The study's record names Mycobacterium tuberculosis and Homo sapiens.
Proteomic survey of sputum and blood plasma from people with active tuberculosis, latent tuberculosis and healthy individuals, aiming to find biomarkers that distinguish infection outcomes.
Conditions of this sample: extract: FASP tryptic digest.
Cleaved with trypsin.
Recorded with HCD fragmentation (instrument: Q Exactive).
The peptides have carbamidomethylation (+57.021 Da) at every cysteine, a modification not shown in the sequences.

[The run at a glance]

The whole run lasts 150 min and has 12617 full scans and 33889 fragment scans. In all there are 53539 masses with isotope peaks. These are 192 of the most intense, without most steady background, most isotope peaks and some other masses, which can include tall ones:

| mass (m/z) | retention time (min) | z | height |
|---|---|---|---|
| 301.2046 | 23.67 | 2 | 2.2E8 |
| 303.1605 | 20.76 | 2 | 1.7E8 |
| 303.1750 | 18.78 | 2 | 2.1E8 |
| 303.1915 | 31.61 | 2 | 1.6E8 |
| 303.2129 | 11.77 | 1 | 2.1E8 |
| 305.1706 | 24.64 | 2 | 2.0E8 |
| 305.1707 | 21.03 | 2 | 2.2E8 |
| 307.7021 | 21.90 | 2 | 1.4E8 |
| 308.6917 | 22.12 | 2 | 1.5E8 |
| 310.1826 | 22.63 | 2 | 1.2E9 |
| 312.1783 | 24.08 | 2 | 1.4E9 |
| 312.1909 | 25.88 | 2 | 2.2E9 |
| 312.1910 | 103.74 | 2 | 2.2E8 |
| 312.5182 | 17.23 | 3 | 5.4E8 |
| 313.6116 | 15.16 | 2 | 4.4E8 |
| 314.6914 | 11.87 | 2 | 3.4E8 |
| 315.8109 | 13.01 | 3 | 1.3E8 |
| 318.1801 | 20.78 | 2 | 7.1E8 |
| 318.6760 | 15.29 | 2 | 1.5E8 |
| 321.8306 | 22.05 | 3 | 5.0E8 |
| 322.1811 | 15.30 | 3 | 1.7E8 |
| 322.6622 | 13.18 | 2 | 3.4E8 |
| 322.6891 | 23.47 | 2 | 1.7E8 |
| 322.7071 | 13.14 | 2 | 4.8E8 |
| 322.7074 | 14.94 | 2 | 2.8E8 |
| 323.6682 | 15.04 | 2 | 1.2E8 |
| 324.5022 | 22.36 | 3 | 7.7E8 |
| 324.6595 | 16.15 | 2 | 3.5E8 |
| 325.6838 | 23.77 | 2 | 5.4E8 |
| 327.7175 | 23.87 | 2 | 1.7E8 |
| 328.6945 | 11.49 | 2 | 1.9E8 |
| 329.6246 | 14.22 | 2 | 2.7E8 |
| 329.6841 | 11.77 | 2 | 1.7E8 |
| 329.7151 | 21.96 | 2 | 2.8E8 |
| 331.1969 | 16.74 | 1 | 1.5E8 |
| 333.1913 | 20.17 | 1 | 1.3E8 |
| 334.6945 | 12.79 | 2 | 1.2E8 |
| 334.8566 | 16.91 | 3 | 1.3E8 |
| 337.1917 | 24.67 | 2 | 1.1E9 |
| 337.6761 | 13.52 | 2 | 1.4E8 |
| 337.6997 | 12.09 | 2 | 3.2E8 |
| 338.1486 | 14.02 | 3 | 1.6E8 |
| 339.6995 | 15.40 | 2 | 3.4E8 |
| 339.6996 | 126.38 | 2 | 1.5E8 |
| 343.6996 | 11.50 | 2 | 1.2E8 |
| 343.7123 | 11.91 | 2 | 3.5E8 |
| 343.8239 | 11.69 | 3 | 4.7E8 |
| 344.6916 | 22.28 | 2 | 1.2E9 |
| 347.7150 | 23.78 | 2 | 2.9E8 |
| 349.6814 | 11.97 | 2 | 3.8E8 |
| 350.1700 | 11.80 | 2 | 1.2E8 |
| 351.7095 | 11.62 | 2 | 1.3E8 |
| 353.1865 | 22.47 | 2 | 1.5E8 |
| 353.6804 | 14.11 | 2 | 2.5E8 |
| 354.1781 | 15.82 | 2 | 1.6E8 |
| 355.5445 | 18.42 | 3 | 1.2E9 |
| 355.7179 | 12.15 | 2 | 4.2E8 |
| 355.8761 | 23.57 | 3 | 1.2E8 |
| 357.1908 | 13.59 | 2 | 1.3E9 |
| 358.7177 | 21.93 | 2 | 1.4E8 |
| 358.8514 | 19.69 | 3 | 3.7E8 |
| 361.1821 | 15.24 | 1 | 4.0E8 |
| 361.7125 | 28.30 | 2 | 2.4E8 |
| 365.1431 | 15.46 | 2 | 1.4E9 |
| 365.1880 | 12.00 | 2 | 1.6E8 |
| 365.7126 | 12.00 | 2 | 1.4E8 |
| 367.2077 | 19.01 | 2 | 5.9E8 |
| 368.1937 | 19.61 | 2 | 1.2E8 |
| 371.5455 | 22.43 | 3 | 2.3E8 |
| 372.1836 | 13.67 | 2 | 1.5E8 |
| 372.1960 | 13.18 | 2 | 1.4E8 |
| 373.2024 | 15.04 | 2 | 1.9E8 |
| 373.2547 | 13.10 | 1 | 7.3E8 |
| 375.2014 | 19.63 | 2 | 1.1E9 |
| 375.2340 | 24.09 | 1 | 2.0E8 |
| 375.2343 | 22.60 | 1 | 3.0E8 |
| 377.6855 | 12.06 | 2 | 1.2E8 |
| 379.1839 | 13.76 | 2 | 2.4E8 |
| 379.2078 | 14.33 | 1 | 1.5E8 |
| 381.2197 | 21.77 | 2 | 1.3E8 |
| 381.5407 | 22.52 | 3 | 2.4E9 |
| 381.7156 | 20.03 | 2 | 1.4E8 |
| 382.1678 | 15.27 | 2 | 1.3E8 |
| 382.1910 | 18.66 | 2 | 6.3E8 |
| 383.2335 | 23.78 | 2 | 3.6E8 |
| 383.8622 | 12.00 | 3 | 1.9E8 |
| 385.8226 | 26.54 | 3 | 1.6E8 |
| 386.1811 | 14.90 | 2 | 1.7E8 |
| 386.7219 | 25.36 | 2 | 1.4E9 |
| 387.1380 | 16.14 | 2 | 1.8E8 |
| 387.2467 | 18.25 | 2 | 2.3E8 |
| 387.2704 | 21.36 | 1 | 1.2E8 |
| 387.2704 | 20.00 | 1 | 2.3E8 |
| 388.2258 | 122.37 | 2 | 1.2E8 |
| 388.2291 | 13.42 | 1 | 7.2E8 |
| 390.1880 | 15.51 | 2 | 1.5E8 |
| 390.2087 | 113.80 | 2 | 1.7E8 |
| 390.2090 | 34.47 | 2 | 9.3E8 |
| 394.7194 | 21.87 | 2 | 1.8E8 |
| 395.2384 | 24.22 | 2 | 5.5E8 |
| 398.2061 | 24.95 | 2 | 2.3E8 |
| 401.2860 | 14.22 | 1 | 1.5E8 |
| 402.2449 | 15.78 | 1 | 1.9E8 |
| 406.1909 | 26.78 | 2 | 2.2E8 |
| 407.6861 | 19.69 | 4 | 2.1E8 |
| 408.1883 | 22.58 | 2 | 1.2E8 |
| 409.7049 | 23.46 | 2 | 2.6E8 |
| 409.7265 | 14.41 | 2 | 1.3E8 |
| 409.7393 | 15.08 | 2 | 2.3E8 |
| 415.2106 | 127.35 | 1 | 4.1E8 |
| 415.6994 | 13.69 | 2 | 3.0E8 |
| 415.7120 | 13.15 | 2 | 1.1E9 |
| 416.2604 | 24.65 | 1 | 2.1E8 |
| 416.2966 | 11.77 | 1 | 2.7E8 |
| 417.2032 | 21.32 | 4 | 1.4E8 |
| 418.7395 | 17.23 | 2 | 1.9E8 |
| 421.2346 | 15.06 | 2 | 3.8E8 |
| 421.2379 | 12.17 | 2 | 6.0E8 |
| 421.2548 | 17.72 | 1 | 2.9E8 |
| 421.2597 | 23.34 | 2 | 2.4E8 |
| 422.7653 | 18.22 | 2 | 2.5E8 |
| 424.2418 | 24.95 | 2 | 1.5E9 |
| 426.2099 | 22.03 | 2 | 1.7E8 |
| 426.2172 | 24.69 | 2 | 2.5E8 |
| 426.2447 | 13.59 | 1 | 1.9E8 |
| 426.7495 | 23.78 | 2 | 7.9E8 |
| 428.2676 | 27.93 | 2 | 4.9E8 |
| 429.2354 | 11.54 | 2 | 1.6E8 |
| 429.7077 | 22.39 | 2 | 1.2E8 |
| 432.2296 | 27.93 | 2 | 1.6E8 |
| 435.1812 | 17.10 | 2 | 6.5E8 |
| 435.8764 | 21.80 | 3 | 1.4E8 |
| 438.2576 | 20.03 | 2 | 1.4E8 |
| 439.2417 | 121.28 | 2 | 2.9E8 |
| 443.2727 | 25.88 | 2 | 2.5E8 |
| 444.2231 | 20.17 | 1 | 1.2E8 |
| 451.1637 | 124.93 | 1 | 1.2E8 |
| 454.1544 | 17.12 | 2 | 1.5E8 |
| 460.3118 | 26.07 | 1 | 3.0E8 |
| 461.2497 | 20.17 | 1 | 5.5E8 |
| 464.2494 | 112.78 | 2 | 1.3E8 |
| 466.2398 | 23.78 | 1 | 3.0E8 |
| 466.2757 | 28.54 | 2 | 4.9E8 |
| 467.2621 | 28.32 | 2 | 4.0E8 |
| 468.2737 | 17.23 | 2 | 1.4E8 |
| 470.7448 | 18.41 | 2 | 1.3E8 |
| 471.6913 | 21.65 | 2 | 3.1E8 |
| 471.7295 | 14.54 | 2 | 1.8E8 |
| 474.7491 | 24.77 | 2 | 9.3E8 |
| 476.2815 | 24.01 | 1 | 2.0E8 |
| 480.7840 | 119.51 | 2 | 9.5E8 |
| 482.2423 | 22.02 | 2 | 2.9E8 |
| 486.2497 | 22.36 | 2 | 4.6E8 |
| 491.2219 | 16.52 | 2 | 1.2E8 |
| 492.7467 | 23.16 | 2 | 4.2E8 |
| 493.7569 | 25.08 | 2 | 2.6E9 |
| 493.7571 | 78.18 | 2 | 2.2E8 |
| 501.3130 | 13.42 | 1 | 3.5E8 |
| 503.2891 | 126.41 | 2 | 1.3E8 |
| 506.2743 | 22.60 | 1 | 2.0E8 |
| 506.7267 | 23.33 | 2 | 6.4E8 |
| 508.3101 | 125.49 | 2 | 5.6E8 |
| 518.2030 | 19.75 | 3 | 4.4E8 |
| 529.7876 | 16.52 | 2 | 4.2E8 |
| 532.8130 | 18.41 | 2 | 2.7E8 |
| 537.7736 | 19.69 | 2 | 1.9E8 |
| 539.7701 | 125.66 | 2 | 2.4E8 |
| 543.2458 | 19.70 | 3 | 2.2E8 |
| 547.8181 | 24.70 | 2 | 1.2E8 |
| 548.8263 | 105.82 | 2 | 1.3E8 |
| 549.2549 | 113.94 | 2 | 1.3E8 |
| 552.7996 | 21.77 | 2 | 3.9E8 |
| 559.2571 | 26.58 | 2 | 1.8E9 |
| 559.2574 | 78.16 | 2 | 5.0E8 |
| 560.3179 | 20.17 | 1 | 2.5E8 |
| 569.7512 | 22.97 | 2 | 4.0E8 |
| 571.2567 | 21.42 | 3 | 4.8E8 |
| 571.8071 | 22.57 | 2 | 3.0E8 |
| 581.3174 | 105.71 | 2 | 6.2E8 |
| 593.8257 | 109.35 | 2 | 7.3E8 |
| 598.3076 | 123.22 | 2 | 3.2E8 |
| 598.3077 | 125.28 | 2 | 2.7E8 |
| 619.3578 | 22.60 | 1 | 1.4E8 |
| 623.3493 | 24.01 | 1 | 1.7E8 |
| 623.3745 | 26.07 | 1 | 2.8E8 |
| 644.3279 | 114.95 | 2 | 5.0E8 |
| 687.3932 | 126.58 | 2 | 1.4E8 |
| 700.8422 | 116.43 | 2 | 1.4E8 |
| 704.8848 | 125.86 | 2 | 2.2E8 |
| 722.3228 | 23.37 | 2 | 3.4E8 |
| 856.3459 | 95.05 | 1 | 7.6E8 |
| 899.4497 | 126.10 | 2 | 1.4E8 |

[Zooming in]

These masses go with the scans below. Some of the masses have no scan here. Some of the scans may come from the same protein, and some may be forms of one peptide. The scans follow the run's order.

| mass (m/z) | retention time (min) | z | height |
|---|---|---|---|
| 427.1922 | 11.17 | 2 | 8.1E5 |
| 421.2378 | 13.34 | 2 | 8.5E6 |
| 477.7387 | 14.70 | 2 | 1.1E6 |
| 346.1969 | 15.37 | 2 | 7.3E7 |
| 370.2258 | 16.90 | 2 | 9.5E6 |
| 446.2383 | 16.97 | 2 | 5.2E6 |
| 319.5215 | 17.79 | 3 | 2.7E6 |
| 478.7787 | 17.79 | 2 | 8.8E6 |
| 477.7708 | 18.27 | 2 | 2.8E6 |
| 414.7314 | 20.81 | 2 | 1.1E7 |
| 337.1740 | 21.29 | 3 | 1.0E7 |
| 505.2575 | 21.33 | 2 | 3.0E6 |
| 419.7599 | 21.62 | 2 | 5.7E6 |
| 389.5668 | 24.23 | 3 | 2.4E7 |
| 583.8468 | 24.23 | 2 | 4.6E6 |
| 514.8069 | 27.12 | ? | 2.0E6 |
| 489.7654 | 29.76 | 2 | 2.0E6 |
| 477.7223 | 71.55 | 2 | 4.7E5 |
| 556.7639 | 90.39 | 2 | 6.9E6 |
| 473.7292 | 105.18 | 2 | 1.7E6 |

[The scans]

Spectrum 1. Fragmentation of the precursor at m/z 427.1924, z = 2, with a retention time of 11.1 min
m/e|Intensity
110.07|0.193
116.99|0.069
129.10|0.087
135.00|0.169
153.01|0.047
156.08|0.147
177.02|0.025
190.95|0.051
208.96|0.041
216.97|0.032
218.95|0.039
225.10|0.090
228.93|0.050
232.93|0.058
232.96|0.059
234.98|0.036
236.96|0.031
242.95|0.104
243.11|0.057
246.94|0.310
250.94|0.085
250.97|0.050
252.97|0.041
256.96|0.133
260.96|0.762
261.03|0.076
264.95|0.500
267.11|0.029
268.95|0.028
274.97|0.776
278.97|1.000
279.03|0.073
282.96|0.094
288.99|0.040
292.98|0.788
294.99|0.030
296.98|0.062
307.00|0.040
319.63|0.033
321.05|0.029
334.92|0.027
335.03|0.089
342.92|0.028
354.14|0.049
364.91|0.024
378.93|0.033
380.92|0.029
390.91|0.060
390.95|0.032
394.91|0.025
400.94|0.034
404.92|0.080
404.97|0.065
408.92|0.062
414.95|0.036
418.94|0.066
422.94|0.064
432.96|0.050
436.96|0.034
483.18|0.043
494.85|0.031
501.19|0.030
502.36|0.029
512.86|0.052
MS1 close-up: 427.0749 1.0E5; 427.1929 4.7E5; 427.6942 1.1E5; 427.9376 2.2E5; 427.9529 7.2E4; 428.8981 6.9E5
Peak assignments:
y1: 156.08
y2: 243.11
y4: 501.19
y5++: 319.63
y2-H2O: 225.10
y3-H2O: 354.14
y4-H2O: 483.18
immonium H: 110.07
Shortlist:
- KSHEESH (confidence 55%)

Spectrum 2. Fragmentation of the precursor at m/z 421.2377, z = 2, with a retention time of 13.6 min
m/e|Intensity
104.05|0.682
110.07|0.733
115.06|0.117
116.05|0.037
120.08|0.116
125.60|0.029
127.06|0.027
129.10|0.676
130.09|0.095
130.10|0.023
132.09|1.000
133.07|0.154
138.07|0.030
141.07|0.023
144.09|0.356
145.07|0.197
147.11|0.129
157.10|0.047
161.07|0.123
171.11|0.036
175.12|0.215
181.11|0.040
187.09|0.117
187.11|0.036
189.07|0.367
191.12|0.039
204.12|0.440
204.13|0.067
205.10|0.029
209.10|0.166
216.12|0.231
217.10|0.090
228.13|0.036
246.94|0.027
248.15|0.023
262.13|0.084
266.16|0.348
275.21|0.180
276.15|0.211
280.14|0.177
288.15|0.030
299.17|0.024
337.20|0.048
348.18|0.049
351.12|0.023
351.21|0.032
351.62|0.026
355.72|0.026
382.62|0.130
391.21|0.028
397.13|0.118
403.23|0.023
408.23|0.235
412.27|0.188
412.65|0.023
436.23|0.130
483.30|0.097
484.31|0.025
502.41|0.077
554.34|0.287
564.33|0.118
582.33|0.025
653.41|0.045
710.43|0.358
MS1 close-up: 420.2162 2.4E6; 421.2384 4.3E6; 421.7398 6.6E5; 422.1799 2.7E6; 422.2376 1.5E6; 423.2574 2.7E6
Peak assignments:
y1: 147.11
y2: 275.21
y3: 412.27
y4: 483.30
y5: 554.34
y6: 653.41
y7: 710.43
y7++: 355.72
b2: 189.07
b7++: 348.18
y1-H2O: 129.10
y1-NH3: 130.09
a2: 161.07
internal-GVA: 228.13
internal-AAH: 280.14
internal-GVAA: 299.17
internal-AHK: 337.20
internal-AAHK: 408.23
immonium M: 104.05
immonium H: 110.07
Shortlist:
- MGVAAHKK (confidence 99%)

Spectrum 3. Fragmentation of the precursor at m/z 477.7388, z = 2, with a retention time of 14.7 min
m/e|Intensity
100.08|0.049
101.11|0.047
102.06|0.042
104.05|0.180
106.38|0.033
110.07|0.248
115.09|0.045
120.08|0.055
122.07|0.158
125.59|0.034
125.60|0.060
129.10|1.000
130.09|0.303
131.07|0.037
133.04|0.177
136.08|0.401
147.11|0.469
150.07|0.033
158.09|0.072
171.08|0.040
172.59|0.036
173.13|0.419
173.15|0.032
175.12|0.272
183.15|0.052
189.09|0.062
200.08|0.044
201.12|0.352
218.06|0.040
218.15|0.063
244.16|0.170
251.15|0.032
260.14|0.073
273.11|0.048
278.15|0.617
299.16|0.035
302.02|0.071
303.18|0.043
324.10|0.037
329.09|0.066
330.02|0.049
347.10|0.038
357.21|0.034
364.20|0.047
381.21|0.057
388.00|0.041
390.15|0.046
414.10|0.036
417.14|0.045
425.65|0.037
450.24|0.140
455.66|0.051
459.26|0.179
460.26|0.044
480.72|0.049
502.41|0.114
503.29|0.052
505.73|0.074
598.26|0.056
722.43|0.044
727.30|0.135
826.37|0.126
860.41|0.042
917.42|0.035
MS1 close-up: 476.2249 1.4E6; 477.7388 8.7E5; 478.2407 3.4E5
Peak assignments:
y1: 147.11
y2: 218.15
y3: 381.21
y5: 598.26
y6: 727.30
y7: 826.37
b3: 357.21
y1-H2O: 129.10
y1-NH3: 130.09
y2-NH3: 201.12
a1: 101.11
internal-EGC-H2O: 329.09
internal-EGC: 347.10
immonium E: 102.06
immonium C(cam): 133.04
immonium Y: 136.08
Shortlist:
- KVEGCYAK (confidence 99%)

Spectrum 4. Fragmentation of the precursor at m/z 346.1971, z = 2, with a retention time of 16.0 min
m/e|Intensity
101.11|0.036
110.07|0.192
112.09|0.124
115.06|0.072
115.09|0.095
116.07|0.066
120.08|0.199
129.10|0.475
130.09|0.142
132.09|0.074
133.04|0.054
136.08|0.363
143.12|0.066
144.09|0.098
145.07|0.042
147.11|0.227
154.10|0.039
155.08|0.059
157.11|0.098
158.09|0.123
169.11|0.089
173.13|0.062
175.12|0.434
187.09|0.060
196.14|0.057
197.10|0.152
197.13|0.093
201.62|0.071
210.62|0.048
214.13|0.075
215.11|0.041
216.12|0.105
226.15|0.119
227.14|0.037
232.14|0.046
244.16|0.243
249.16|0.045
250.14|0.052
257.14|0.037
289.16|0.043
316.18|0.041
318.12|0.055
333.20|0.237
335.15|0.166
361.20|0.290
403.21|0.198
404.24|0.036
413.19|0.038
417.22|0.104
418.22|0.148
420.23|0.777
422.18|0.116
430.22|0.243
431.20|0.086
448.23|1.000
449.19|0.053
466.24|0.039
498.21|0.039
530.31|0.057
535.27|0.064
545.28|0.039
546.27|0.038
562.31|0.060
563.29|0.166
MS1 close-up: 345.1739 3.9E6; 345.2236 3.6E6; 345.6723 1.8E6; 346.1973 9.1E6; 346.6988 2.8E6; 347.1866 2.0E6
Peak assignments:
y1: 147.11
y2: 244.16
b5: 448.23
b6: 545.28
y1-NH3: 130.09
y2-H2O: 226.15
y2-NH3: 227.14
b5-H2O: 430.22
a2: 129.10
a5: 420.23
immonium K: 101.11
immonium H: 110.07
Shortlist:
- VGGPHPK (confidence 40%)

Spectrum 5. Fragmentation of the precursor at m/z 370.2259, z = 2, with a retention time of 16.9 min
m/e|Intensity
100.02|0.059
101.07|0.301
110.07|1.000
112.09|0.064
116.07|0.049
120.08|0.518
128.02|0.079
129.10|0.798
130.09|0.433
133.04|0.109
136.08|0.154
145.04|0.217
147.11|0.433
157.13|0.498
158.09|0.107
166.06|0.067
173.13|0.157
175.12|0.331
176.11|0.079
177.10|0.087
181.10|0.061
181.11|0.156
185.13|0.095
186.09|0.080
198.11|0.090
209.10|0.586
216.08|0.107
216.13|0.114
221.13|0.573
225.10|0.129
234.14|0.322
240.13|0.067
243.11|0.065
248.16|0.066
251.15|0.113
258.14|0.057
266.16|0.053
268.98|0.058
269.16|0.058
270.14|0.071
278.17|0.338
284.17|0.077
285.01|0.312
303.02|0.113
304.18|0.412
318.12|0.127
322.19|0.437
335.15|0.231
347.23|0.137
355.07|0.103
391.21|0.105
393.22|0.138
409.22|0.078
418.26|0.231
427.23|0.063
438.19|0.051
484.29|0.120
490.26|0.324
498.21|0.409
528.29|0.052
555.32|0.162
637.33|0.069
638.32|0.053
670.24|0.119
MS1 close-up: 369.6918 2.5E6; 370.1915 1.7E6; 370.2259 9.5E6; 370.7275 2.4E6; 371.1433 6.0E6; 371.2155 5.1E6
Peak assignments:
y1: 147.11
y2: 234.14
y3: 347.23
y4: 418.26
y5: 555.32
y5++: 278.17
b2: 185.13
b3: 322.19
b4: 393.22
y1-H2O: 129.10
y1-NH3: 130.09
y2-H2O: 216.13
y5-H2O++: 269.16
b3-H2O: 304.18
a2: 157.13
internal-HALS: 409.22
immonium H: 110.07
Shortlist:
- ALHALSK (confidence 98%)

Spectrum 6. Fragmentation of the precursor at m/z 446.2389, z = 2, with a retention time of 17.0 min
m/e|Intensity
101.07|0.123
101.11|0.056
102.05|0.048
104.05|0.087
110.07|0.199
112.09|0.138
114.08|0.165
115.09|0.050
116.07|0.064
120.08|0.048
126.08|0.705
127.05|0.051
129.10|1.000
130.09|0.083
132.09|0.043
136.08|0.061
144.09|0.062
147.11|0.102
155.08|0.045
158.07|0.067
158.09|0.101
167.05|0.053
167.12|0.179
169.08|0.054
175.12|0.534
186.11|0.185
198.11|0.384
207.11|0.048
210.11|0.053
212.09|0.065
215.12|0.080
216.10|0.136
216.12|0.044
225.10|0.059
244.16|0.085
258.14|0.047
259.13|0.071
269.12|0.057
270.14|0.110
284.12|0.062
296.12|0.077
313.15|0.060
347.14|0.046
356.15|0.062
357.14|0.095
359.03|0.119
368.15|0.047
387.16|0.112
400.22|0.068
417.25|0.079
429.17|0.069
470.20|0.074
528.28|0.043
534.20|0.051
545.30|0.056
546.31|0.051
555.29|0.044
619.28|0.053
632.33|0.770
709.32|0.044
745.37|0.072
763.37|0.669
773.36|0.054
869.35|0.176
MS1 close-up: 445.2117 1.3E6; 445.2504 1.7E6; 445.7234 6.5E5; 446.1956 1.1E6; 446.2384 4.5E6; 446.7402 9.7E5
Peak assignments:
y1: 175.12
y3: 417.25
y4: 545.30
y5: 632.33
y6: 763.37
y1-NH3: 158.09
y3-NH3: 400.22
y4-NH3: 528.28
y6-H2O: 745.37
a1: 101.11
internal-MSQ: 347.14
immonium Q: 101.07
immonium E: 102.05
immonium M: 104.05
immonium R-NH3: 112.09
Shortlist:
- KMSQLER (confidence 99%)

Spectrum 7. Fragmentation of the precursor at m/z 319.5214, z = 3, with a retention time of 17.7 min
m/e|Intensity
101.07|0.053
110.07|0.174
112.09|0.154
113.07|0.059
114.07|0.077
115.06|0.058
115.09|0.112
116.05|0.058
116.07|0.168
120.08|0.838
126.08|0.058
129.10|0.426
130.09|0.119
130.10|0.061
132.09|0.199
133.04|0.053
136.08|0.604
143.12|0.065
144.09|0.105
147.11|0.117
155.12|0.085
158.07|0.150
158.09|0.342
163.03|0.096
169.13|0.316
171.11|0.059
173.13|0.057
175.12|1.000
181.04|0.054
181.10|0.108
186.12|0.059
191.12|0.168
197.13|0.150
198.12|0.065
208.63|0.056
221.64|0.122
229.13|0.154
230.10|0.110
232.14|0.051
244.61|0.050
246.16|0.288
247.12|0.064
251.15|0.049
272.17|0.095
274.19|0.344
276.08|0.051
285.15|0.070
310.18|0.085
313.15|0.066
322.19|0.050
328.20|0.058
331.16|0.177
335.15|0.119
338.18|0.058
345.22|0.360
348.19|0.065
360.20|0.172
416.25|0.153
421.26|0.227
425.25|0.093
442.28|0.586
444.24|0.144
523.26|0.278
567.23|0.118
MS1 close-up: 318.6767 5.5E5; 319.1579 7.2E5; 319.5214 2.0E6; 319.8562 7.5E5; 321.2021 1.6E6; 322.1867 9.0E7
Peak assignments:
y1: 175.12
y2: 246.16
y3: 345.22
y4: 442.28
y4++: 221.64
b3: 331.16
b4: 444.24
y1-NH3: 158.09
y2-NH3: 229.13
y3-NH3: 328.20
y4-NH3: 425.25
b2-H2O: 198.12
b3-H2O: 313.15
a4: 416.25
immonium R-NH3: 112.09
Shortlist:
- KSDIAPVAR (confidence 99%)

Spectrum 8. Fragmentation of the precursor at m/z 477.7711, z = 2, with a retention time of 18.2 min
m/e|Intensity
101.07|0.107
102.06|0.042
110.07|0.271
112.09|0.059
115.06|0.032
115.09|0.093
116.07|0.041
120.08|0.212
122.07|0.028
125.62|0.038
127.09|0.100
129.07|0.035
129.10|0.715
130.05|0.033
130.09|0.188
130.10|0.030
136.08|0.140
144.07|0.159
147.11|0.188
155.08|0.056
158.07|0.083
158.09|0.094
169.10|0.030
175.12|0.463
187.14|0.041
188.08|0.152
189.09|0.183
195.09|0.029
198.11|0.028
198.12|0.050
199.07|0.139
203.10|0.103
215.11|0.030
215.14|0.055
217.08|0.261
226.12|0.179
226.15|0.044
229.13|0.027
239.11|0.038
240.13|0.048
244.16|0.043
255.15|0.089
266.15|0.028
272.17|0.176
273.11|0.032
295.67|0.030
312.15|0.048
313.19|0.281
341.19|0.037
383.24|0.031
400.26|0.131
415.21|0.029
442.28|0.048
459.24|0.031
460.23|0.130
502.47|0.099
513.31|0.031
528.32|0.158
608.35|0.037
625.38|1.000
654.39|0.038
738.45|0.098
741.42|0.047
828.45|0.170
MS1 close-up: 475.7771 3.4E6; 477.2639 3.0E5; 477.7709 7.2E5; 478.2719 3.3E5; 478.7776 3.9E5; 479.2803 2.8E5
Peak assignments:
y1: 175.12
y2: 272.17
y3: 400.26
y4: 528.32
y5: 625.38
y5++: 313.19
y6: 738.45
b2: 217.08
y1-NH3: 158.09
y2-NH3: 255.15
y3-NH3: 383.24
y5-NH3: 608.35
b2-H2O: 199.07
b3-H2O: 312.15
a2: 189.09
internal-TL-CO: 187.14
internal-PQ-CO: 198.12
internal-TL: 215.14
internal-PQ: 226.12
internal-KP: 226.15
immonium Q: 101.07
immonium R-NH3: 112.09
Shortlist:
- DTLPQKPR (confidence 99%)

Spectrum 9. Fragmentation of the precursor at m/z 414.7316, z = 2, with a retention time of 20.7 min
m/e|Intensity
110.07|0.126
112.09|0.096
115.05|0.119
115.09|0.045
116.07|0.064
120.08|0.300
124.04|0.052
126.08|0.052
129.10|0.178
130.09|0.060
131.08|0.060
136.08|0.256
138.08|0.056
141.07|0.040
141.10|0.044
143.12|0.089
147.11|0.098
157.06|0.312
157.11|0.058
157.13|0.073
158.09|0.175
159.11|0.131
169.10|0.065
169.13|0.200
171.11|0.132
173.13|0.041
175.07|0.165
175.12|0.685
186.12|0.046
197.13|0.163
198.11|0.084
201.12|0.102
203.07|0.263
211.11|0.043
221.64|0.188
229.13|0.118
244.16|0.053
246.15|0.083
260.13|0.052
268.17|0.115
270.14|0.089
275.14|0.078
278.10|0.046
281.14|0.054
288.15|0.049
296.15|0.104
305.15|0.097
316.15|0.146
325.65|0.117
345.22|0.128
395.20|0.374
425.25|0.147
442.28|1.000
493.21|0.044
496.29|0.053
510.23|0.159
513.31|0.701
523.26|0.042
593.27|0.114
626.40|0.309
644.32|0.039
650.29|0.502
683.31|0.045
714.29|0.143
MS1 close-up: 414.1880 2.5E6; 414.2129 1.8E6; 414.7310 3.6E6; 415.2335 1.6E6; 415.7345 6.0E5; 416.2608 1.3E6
Compared with scan 7, the neutral mass is about 128.09 Da lighter. The peaks in common include that scan's y1, y2, y3, y4 and y4++. Moved by the same mass: that scan's b3 to 203.07 (b2 here), b4 to 316.15 (b3 here).
Peak assignments:
y1: 175.12
y2: 246.15
y3: 345.22
y4: 442.28
y4++: 221.64
y5: 513.31
y6: 626.40
b2: 203.07
b3: 316.15
y1-H2O: 157.11
y1-NH3: 158.09
y2-NH3: 229.13
y4-NH3: 425.25
y5-NH3: 496.29
a2: 175.07
a3: 288.15
internal-AP-CO: 141.10
internal-VA-CO: 143.12
internal-AP: 169.10
internal-PV-CO: 169.13
internal-VA: 171.11
internal-PV: 197.13
internal-APV: 268.17
immonium R-NH3: 112.09
Shortlist:
- SDIAPVAR (confidence 99%)

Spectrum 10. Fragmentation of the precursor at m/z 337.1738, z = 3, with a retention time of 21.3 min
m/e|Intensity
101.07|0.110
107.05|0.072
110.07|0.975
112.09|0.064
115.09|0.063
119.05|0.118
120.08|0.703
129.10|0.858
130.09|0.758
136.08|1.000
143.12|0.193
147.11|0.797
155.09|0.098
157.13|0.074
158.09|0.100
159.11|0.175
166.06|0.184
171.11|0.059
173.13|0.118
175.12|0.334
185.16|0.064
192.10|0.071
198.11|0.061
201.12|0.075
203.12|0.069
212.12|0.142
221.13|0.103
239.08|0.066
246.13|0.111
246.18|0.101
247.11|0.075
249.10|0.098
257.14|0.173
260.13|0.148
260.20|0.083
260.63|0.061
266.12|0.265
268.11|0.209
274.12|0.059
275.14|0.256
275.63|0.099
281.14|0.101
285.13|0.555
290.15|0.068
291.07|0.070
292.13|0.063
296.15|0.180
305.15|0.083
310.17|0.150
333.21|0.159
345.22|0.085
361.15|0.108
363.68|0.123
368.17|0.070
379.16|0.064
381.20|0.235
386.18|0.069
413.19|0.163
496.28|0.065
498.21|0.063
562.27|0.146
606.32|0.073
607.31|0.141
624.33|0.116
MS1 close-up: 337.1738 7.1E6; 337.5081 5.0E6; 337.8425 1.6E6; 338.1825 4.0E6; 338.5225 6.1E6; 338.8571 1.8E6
Peak assignments:
y1: 147.11
y2: 246.18
y3: 333.21
y5: 624.33
y6++: 381.20
b3: 386.18
y1-H2O: 129.10
y1-NH3: 130.09
y5-H2O: 606.32
y5-NH3: 607.31
b3-H2O: 368.17
a2: 221.13
internal-FH-CO: 257.14
internal-HQ: 266.12
internal-FH: 285.13
internal-QY: 292.13
internal-QYS-H2O: 361.15
internal-QYS: 379.16
internal-FHQ: 413.19
immonium Q: 101.07
immonium H: 110.07
immonium F: 120.08
immonium Y: 136.08
Shortlist:
- TFHQYSVK (confidence 99%)

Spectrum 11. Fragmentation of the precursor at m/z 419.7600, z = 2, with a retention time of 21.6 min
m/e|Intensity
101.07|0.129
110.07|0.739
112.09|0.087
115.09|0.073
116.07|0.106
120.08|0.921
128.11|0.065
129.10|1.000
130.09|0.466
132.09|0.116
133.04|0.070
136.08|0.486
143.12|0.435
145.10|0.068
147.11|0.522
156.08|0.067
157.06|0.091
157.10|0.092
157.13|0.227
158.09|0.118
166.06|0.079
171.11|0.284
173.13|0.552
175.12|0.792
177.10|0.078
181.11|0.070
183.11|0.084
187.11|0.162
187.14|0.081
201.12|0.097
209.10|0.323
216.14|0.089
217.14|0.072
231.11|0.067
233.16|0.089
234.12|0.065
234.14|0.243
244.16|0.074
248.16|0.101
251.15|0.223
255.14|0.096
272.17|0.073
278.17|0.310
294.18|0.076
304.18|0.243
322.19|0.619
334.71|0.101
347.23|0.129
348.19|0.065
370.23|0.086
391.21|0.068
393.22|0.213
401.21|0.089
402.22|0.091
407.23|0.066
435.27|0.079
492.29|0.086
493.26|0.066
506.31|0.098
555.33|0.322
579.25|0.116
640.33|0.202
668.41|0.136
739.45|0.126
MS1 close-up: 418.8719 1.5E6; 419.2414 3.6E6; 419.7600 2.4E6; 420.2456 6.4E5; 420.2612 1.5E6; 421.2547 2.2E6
Compared with scan 5, this peptide measures about 99.07 Da heavier. Shared peaks include that scan's y1, y2, y3, y5 and y5++. Shifted by that mass: scan 5's b4 to 492.29 (b5 here).
Peak assignments:
y1: 147.11
y2: 234.14
y3: 347.23
y5: 555.33
y5++: 278.17
y6: 668.41
y6++: 334.71
y7: 739.45
y7++: 370.23
b2: 171.11
b5: 492.29
y1-H2O: 129.10
y1-NH3: 130.09
y2-H2O: 216.14
y4-NH3++: 201.12
a2: 143.12
internal-ALH: 322.19
internal-ALHA: 393.22
immonium H: 110.07
Shortlist:
- VALHALSK (confidence 99%)

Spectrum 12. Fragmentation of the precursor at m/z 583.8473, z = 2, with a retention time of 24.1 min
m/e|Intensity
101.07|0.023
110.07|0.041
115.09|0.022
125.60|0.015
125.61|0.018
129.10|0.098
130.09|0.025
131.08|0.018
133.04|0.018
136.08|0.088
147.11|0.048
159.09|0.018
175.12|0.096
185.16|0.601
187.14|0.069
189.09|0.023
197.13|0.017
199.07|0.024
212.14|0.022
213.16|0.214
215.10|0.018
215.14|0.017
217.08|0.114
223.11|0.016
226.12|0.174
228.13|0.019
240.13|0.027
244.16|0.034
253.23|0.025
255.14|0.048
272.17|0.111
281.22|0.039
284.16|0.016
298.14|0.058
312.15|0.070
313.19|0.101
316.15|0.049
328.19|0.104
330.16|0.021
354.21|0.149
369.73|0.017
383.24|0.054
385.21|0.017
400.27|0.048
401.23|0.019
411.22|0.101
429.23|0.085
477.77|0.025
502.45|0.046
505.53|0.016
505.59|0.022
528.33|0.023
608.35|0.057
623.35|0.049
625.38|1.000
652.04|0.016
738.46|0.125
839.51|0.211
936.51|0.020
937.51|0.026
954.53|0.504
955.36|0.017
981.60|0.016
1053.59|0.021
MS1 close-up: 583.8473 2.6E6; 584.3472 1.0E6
Compared with scan 8, this peptide measures about 212.15 Da heavier. Recurring here: scan 8's y1, y2, y3, y4, y5, y5++ and y6. Moved by the same mass: that scan's b2 to 429.23 (b4 here).
Peak assignments:
y1: 175.12
y2: 272.17
y3: 400.27
y4: 528.33
y5: 625.38
y5++: 313.19
y6: 738.46
y6++: 369.73
y7: 839.51
y8: 954.53
y8++: 477.77
b2: 213.16
b3: 328.19
b4: 429.23
y2-NH3: 255.14
y3-NH3: 383.24
y5-NH3: 608.35
y8-NH3: 937.51
b4-H2O: 411.22
a2: 185.16
internal-TL-CO: 187.14
internal-DT-CO: 189.09
internal-TL-H2O: 197.13
internal-DT-H2O: 199.07
internal-VD: 215.10
internal-TL: 215.14
internal-DT: 217.08
internal-PQ: 226.12
internal-VDT-H2O: 298.14
internal-DTL-H2O: 312.15
internal-VDT: 316.15
internal-DTL: 330.16
internal-PQK: 354.21
immonium Q: 101.07
Shortlist:
- LVDTLPQKPR (confidence 99%)

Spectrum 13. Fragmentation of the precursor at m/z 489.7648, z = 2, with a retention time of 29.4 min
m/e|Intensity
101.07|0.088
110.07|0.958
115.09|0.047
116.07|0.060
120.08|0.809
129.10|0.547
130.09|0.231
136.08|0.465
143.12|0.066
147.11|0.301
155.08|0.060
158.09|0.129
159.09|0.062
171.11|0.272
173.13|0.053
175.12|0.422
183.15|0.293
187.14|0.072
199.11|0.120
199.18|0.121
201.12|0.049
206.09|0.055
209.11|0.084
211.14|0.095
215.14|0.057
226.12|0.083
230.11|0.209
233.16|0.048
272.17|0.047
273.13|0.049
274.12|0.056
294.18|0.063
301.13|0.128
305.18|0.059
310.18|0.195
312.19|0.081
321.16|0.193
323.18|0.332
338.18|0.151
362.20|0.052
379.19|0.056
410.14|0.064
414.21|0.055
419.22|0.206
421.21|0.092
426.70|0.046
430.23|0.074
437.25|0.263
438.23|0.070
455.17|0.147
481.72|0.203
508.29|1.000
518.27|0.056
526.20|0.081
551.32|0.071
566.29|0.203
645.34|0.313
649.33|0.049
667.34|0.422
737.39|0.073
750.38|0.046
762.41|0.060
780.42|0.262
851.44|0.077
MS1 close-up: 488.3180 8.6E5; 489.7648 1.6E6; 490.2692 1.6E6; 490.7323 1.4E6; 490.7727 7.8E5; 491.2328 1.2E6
Peak assignments:
y1: 147.11
y2: 310.18
y5: 667.34
y6: 780.42
b2: 199.11
b3: 312.19
y1-H2O: 129.10
y1-NH3: 130.09
y6-H2O: 762.41
y7-H2O++: 430.23
b3-H2O: 294.18
a2: 171.11
immonium Y: 136.08
Shortlist:
- TPLEDLYK (confidence 90%)

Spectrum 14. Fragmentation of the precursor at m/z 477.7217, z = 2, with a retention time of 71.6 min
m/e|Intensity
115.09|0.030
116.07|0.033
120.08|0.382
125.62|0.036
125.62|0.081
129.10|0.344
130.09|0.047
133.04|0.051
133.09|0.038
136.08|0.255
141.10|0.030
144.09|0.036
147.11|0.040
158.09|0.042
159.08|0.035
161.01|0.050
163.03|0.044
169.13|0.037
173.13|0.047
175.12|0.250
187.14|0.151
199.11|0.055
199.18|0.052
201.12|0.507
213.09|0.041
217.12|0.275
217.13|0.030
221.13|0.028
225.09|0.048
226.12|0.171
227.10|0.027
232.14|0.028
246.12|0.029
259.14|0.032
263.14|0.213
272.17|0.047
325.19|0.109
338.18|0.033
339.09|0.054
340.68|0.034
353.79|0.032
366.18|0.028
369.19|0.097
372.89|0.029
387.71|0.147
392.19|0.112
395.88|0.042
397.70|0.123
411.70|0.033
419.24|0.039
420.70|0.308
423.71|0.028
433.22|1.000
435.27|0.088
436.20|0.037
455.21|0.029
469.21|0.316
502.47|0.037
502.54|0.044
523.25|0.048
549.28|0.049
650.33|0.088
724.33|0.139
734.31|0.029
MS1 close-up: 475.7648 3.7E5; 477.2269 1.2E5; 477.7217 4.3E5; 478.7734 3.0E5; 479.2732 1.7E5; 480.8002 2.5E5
Peak assignments: none made
Shortlist: no peptide assigned

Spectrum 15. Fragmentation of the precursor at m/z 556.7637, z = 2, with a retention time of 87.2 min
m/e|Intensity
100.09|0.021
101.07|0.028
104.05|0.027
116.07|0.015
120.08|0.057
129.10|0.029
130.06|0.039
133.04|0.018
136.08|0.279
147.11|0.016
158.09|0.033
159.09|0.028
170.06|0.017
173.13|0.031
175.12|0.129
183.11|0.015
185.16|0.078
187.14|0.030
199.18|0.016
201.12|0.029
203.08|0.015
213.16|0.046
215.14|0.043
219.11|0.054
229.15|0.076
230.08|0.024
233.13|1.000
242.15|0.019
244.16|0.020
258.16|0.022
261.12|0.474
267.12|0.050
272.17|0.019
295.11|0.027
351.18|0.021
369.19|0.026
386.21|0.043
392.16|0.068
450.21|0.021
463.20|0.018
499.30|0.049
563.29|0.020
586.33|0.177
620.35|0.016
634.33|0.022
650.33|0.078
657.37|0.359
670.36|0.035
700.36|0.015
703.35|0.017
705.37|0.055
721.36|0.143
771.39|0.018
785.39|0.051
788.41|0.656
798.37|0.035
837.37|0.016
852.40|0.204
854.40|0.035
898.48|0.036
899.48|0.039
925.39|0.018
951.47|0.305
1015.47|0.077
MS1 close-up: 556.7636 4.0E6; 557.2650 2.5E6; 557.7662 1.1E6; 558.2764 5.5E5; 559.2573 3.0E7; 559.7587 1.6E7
Peak assignments:
y1: 175.12
y3: 450.21
y4: 563.29
y5: 650.33
y6: 721.36
y7: 852.40
y8: 1015.47
b2: 261.12
b3: 392.16
b4: 463.20
y1-NH3: 158.09
y2-CH4SO: 258.16
y3-CH4SO: 386.21
y4-CH4SO: 499.30
y5-CH4SO: 586.33
y6-CH4SO: 657.37
y6-H2O: 703.35
y7-CH4SO: 788.41
y8-CH4SO: 951.47
a2: 233.13
internal-SL-CO: 173.13
internal-SL-H2O: 183.11
internal-SL: 201.12
internal-MA: 203.08
internal-LQ: 242.15
internal-YM-CO: 267.12
internal-YM: 295.11
immonium Q: 101.07
immonium M: 104.05
immonium Y: 136.08
Shortlist:
- PYMASLQM[Oxidation]R (confidence 99%)

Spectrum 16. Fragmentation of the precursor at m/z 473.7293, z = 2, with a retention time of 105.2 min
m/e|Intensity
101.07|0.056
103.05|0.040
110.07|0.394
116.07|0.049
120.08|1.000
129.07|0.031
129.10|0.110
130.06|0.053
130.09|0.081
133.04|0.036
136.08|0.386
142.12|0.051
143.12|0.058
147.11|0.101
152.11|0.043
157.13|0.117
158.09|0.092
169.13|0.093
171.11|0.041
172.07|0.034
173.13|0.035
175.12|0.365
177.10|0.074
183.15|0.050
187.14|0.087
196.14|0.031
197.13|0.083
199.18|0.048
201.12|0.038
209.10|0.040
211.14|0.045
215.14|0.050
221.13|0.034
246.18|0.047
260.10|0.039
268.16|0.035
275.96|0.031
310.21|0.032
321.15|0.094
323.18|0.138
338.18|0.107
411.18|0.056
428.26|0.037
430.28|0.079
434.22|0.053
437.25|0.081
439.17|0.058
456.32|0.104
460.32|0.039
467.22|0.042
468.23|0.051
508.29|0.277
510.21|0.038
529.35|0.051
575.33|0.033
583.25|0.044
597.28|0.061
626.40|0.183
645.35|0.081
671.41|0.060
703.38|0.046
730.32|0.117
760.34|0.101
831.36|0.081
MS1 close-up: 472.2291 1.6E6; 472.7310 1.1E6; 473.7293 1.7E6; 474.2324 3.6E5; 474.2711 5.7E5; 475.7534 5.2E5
Peak assignments:
y1: 175.12
y2: 338.18
y3: 437.25
y4: 508.29
y5: 645.35
y5++: 323.18
b4: 439.17
b5: 510.21
y1-NH3: 158.09
y2-NH3: 321.15
a4: 411.18
internal-AV-CO: 143.12
internal-AV: 171.11
internal-HA: 209.10
immonium H: 110.07
immonium F: 120.08
immonium Y: 136.08
Shortlist:
- GN[Ammonia-loss]FHAVYR (confidence 65%)

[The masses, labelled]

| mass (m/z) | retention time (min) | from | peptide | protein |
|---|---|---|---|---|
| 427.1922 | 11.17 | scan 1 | KSHEESH (uncertain) | S100A8, if the peptide is right |
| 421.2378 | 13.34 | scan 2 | MGVAAHKK | S100A8 |
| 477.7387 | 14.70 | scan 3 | KVEGCYAK | CD53 |
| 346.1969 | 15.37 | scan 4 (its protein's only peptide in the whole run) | VGGPHPK (only a guess) | NECTIN1, if the peptide is right (rests on one peptide) |
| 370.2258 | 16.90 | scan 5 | ALHALSK | A2M |
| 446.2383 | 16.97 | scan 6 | KMSQLER | S100A9 |
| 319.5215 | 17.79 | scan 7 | KSDIAPVAR | A2M |
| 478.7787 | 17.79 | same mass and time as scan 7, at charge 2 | KSDIAPVAR | A2M |
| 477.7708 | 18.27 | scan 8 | DTLPQKPR | SCGB1A1 |
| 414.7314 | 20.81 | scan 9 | SDIAPVAR | A2M |
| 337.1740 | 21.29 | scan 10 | TFHQYSVK | S100A9 |
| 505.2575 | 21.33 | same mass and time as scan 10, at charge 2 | TFHQYSVK | S100A9 |
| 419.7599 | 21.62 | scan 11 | VALHALSK | A2M |
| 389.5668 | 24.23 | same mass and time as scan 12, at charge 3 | LVDTLPQKPR | SCGB1A1 |
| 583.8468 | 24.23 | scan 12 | LVDTLPQKPR | SCGB1A1 |
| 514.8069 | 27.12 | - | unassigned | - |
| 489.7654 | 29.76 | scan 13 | TPLEDLYK | GDI2 |
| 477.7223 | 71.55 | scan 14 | unassigned | - |
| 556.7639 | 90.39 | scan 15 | PYMASLQM[Oxidation]R | PRTN3 |
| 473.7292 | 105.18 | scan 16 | GN[Ammonia-loss]FHAVYR (uncertain) | S100A8, if the peptide is right |

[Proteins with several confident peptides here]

- Scans 5, 7, 9 and 11: 4 peptides of Alpha-2-macroglobulin (A2M, P01023). These scans cover residues 531-539 and 1256-1263 of its 1474 residues.
- Scans 6 and 10: 2 peptides of Protein S100-A9 (S100A9, P06702). These scans cover residues 4-10 and 18-25 of its 114 residues.
- Scans 8 and 12: 2 peptides of Uteroglobin (SCGB1A1, P11684). These scans cover residues 65-74 of its 91 residues.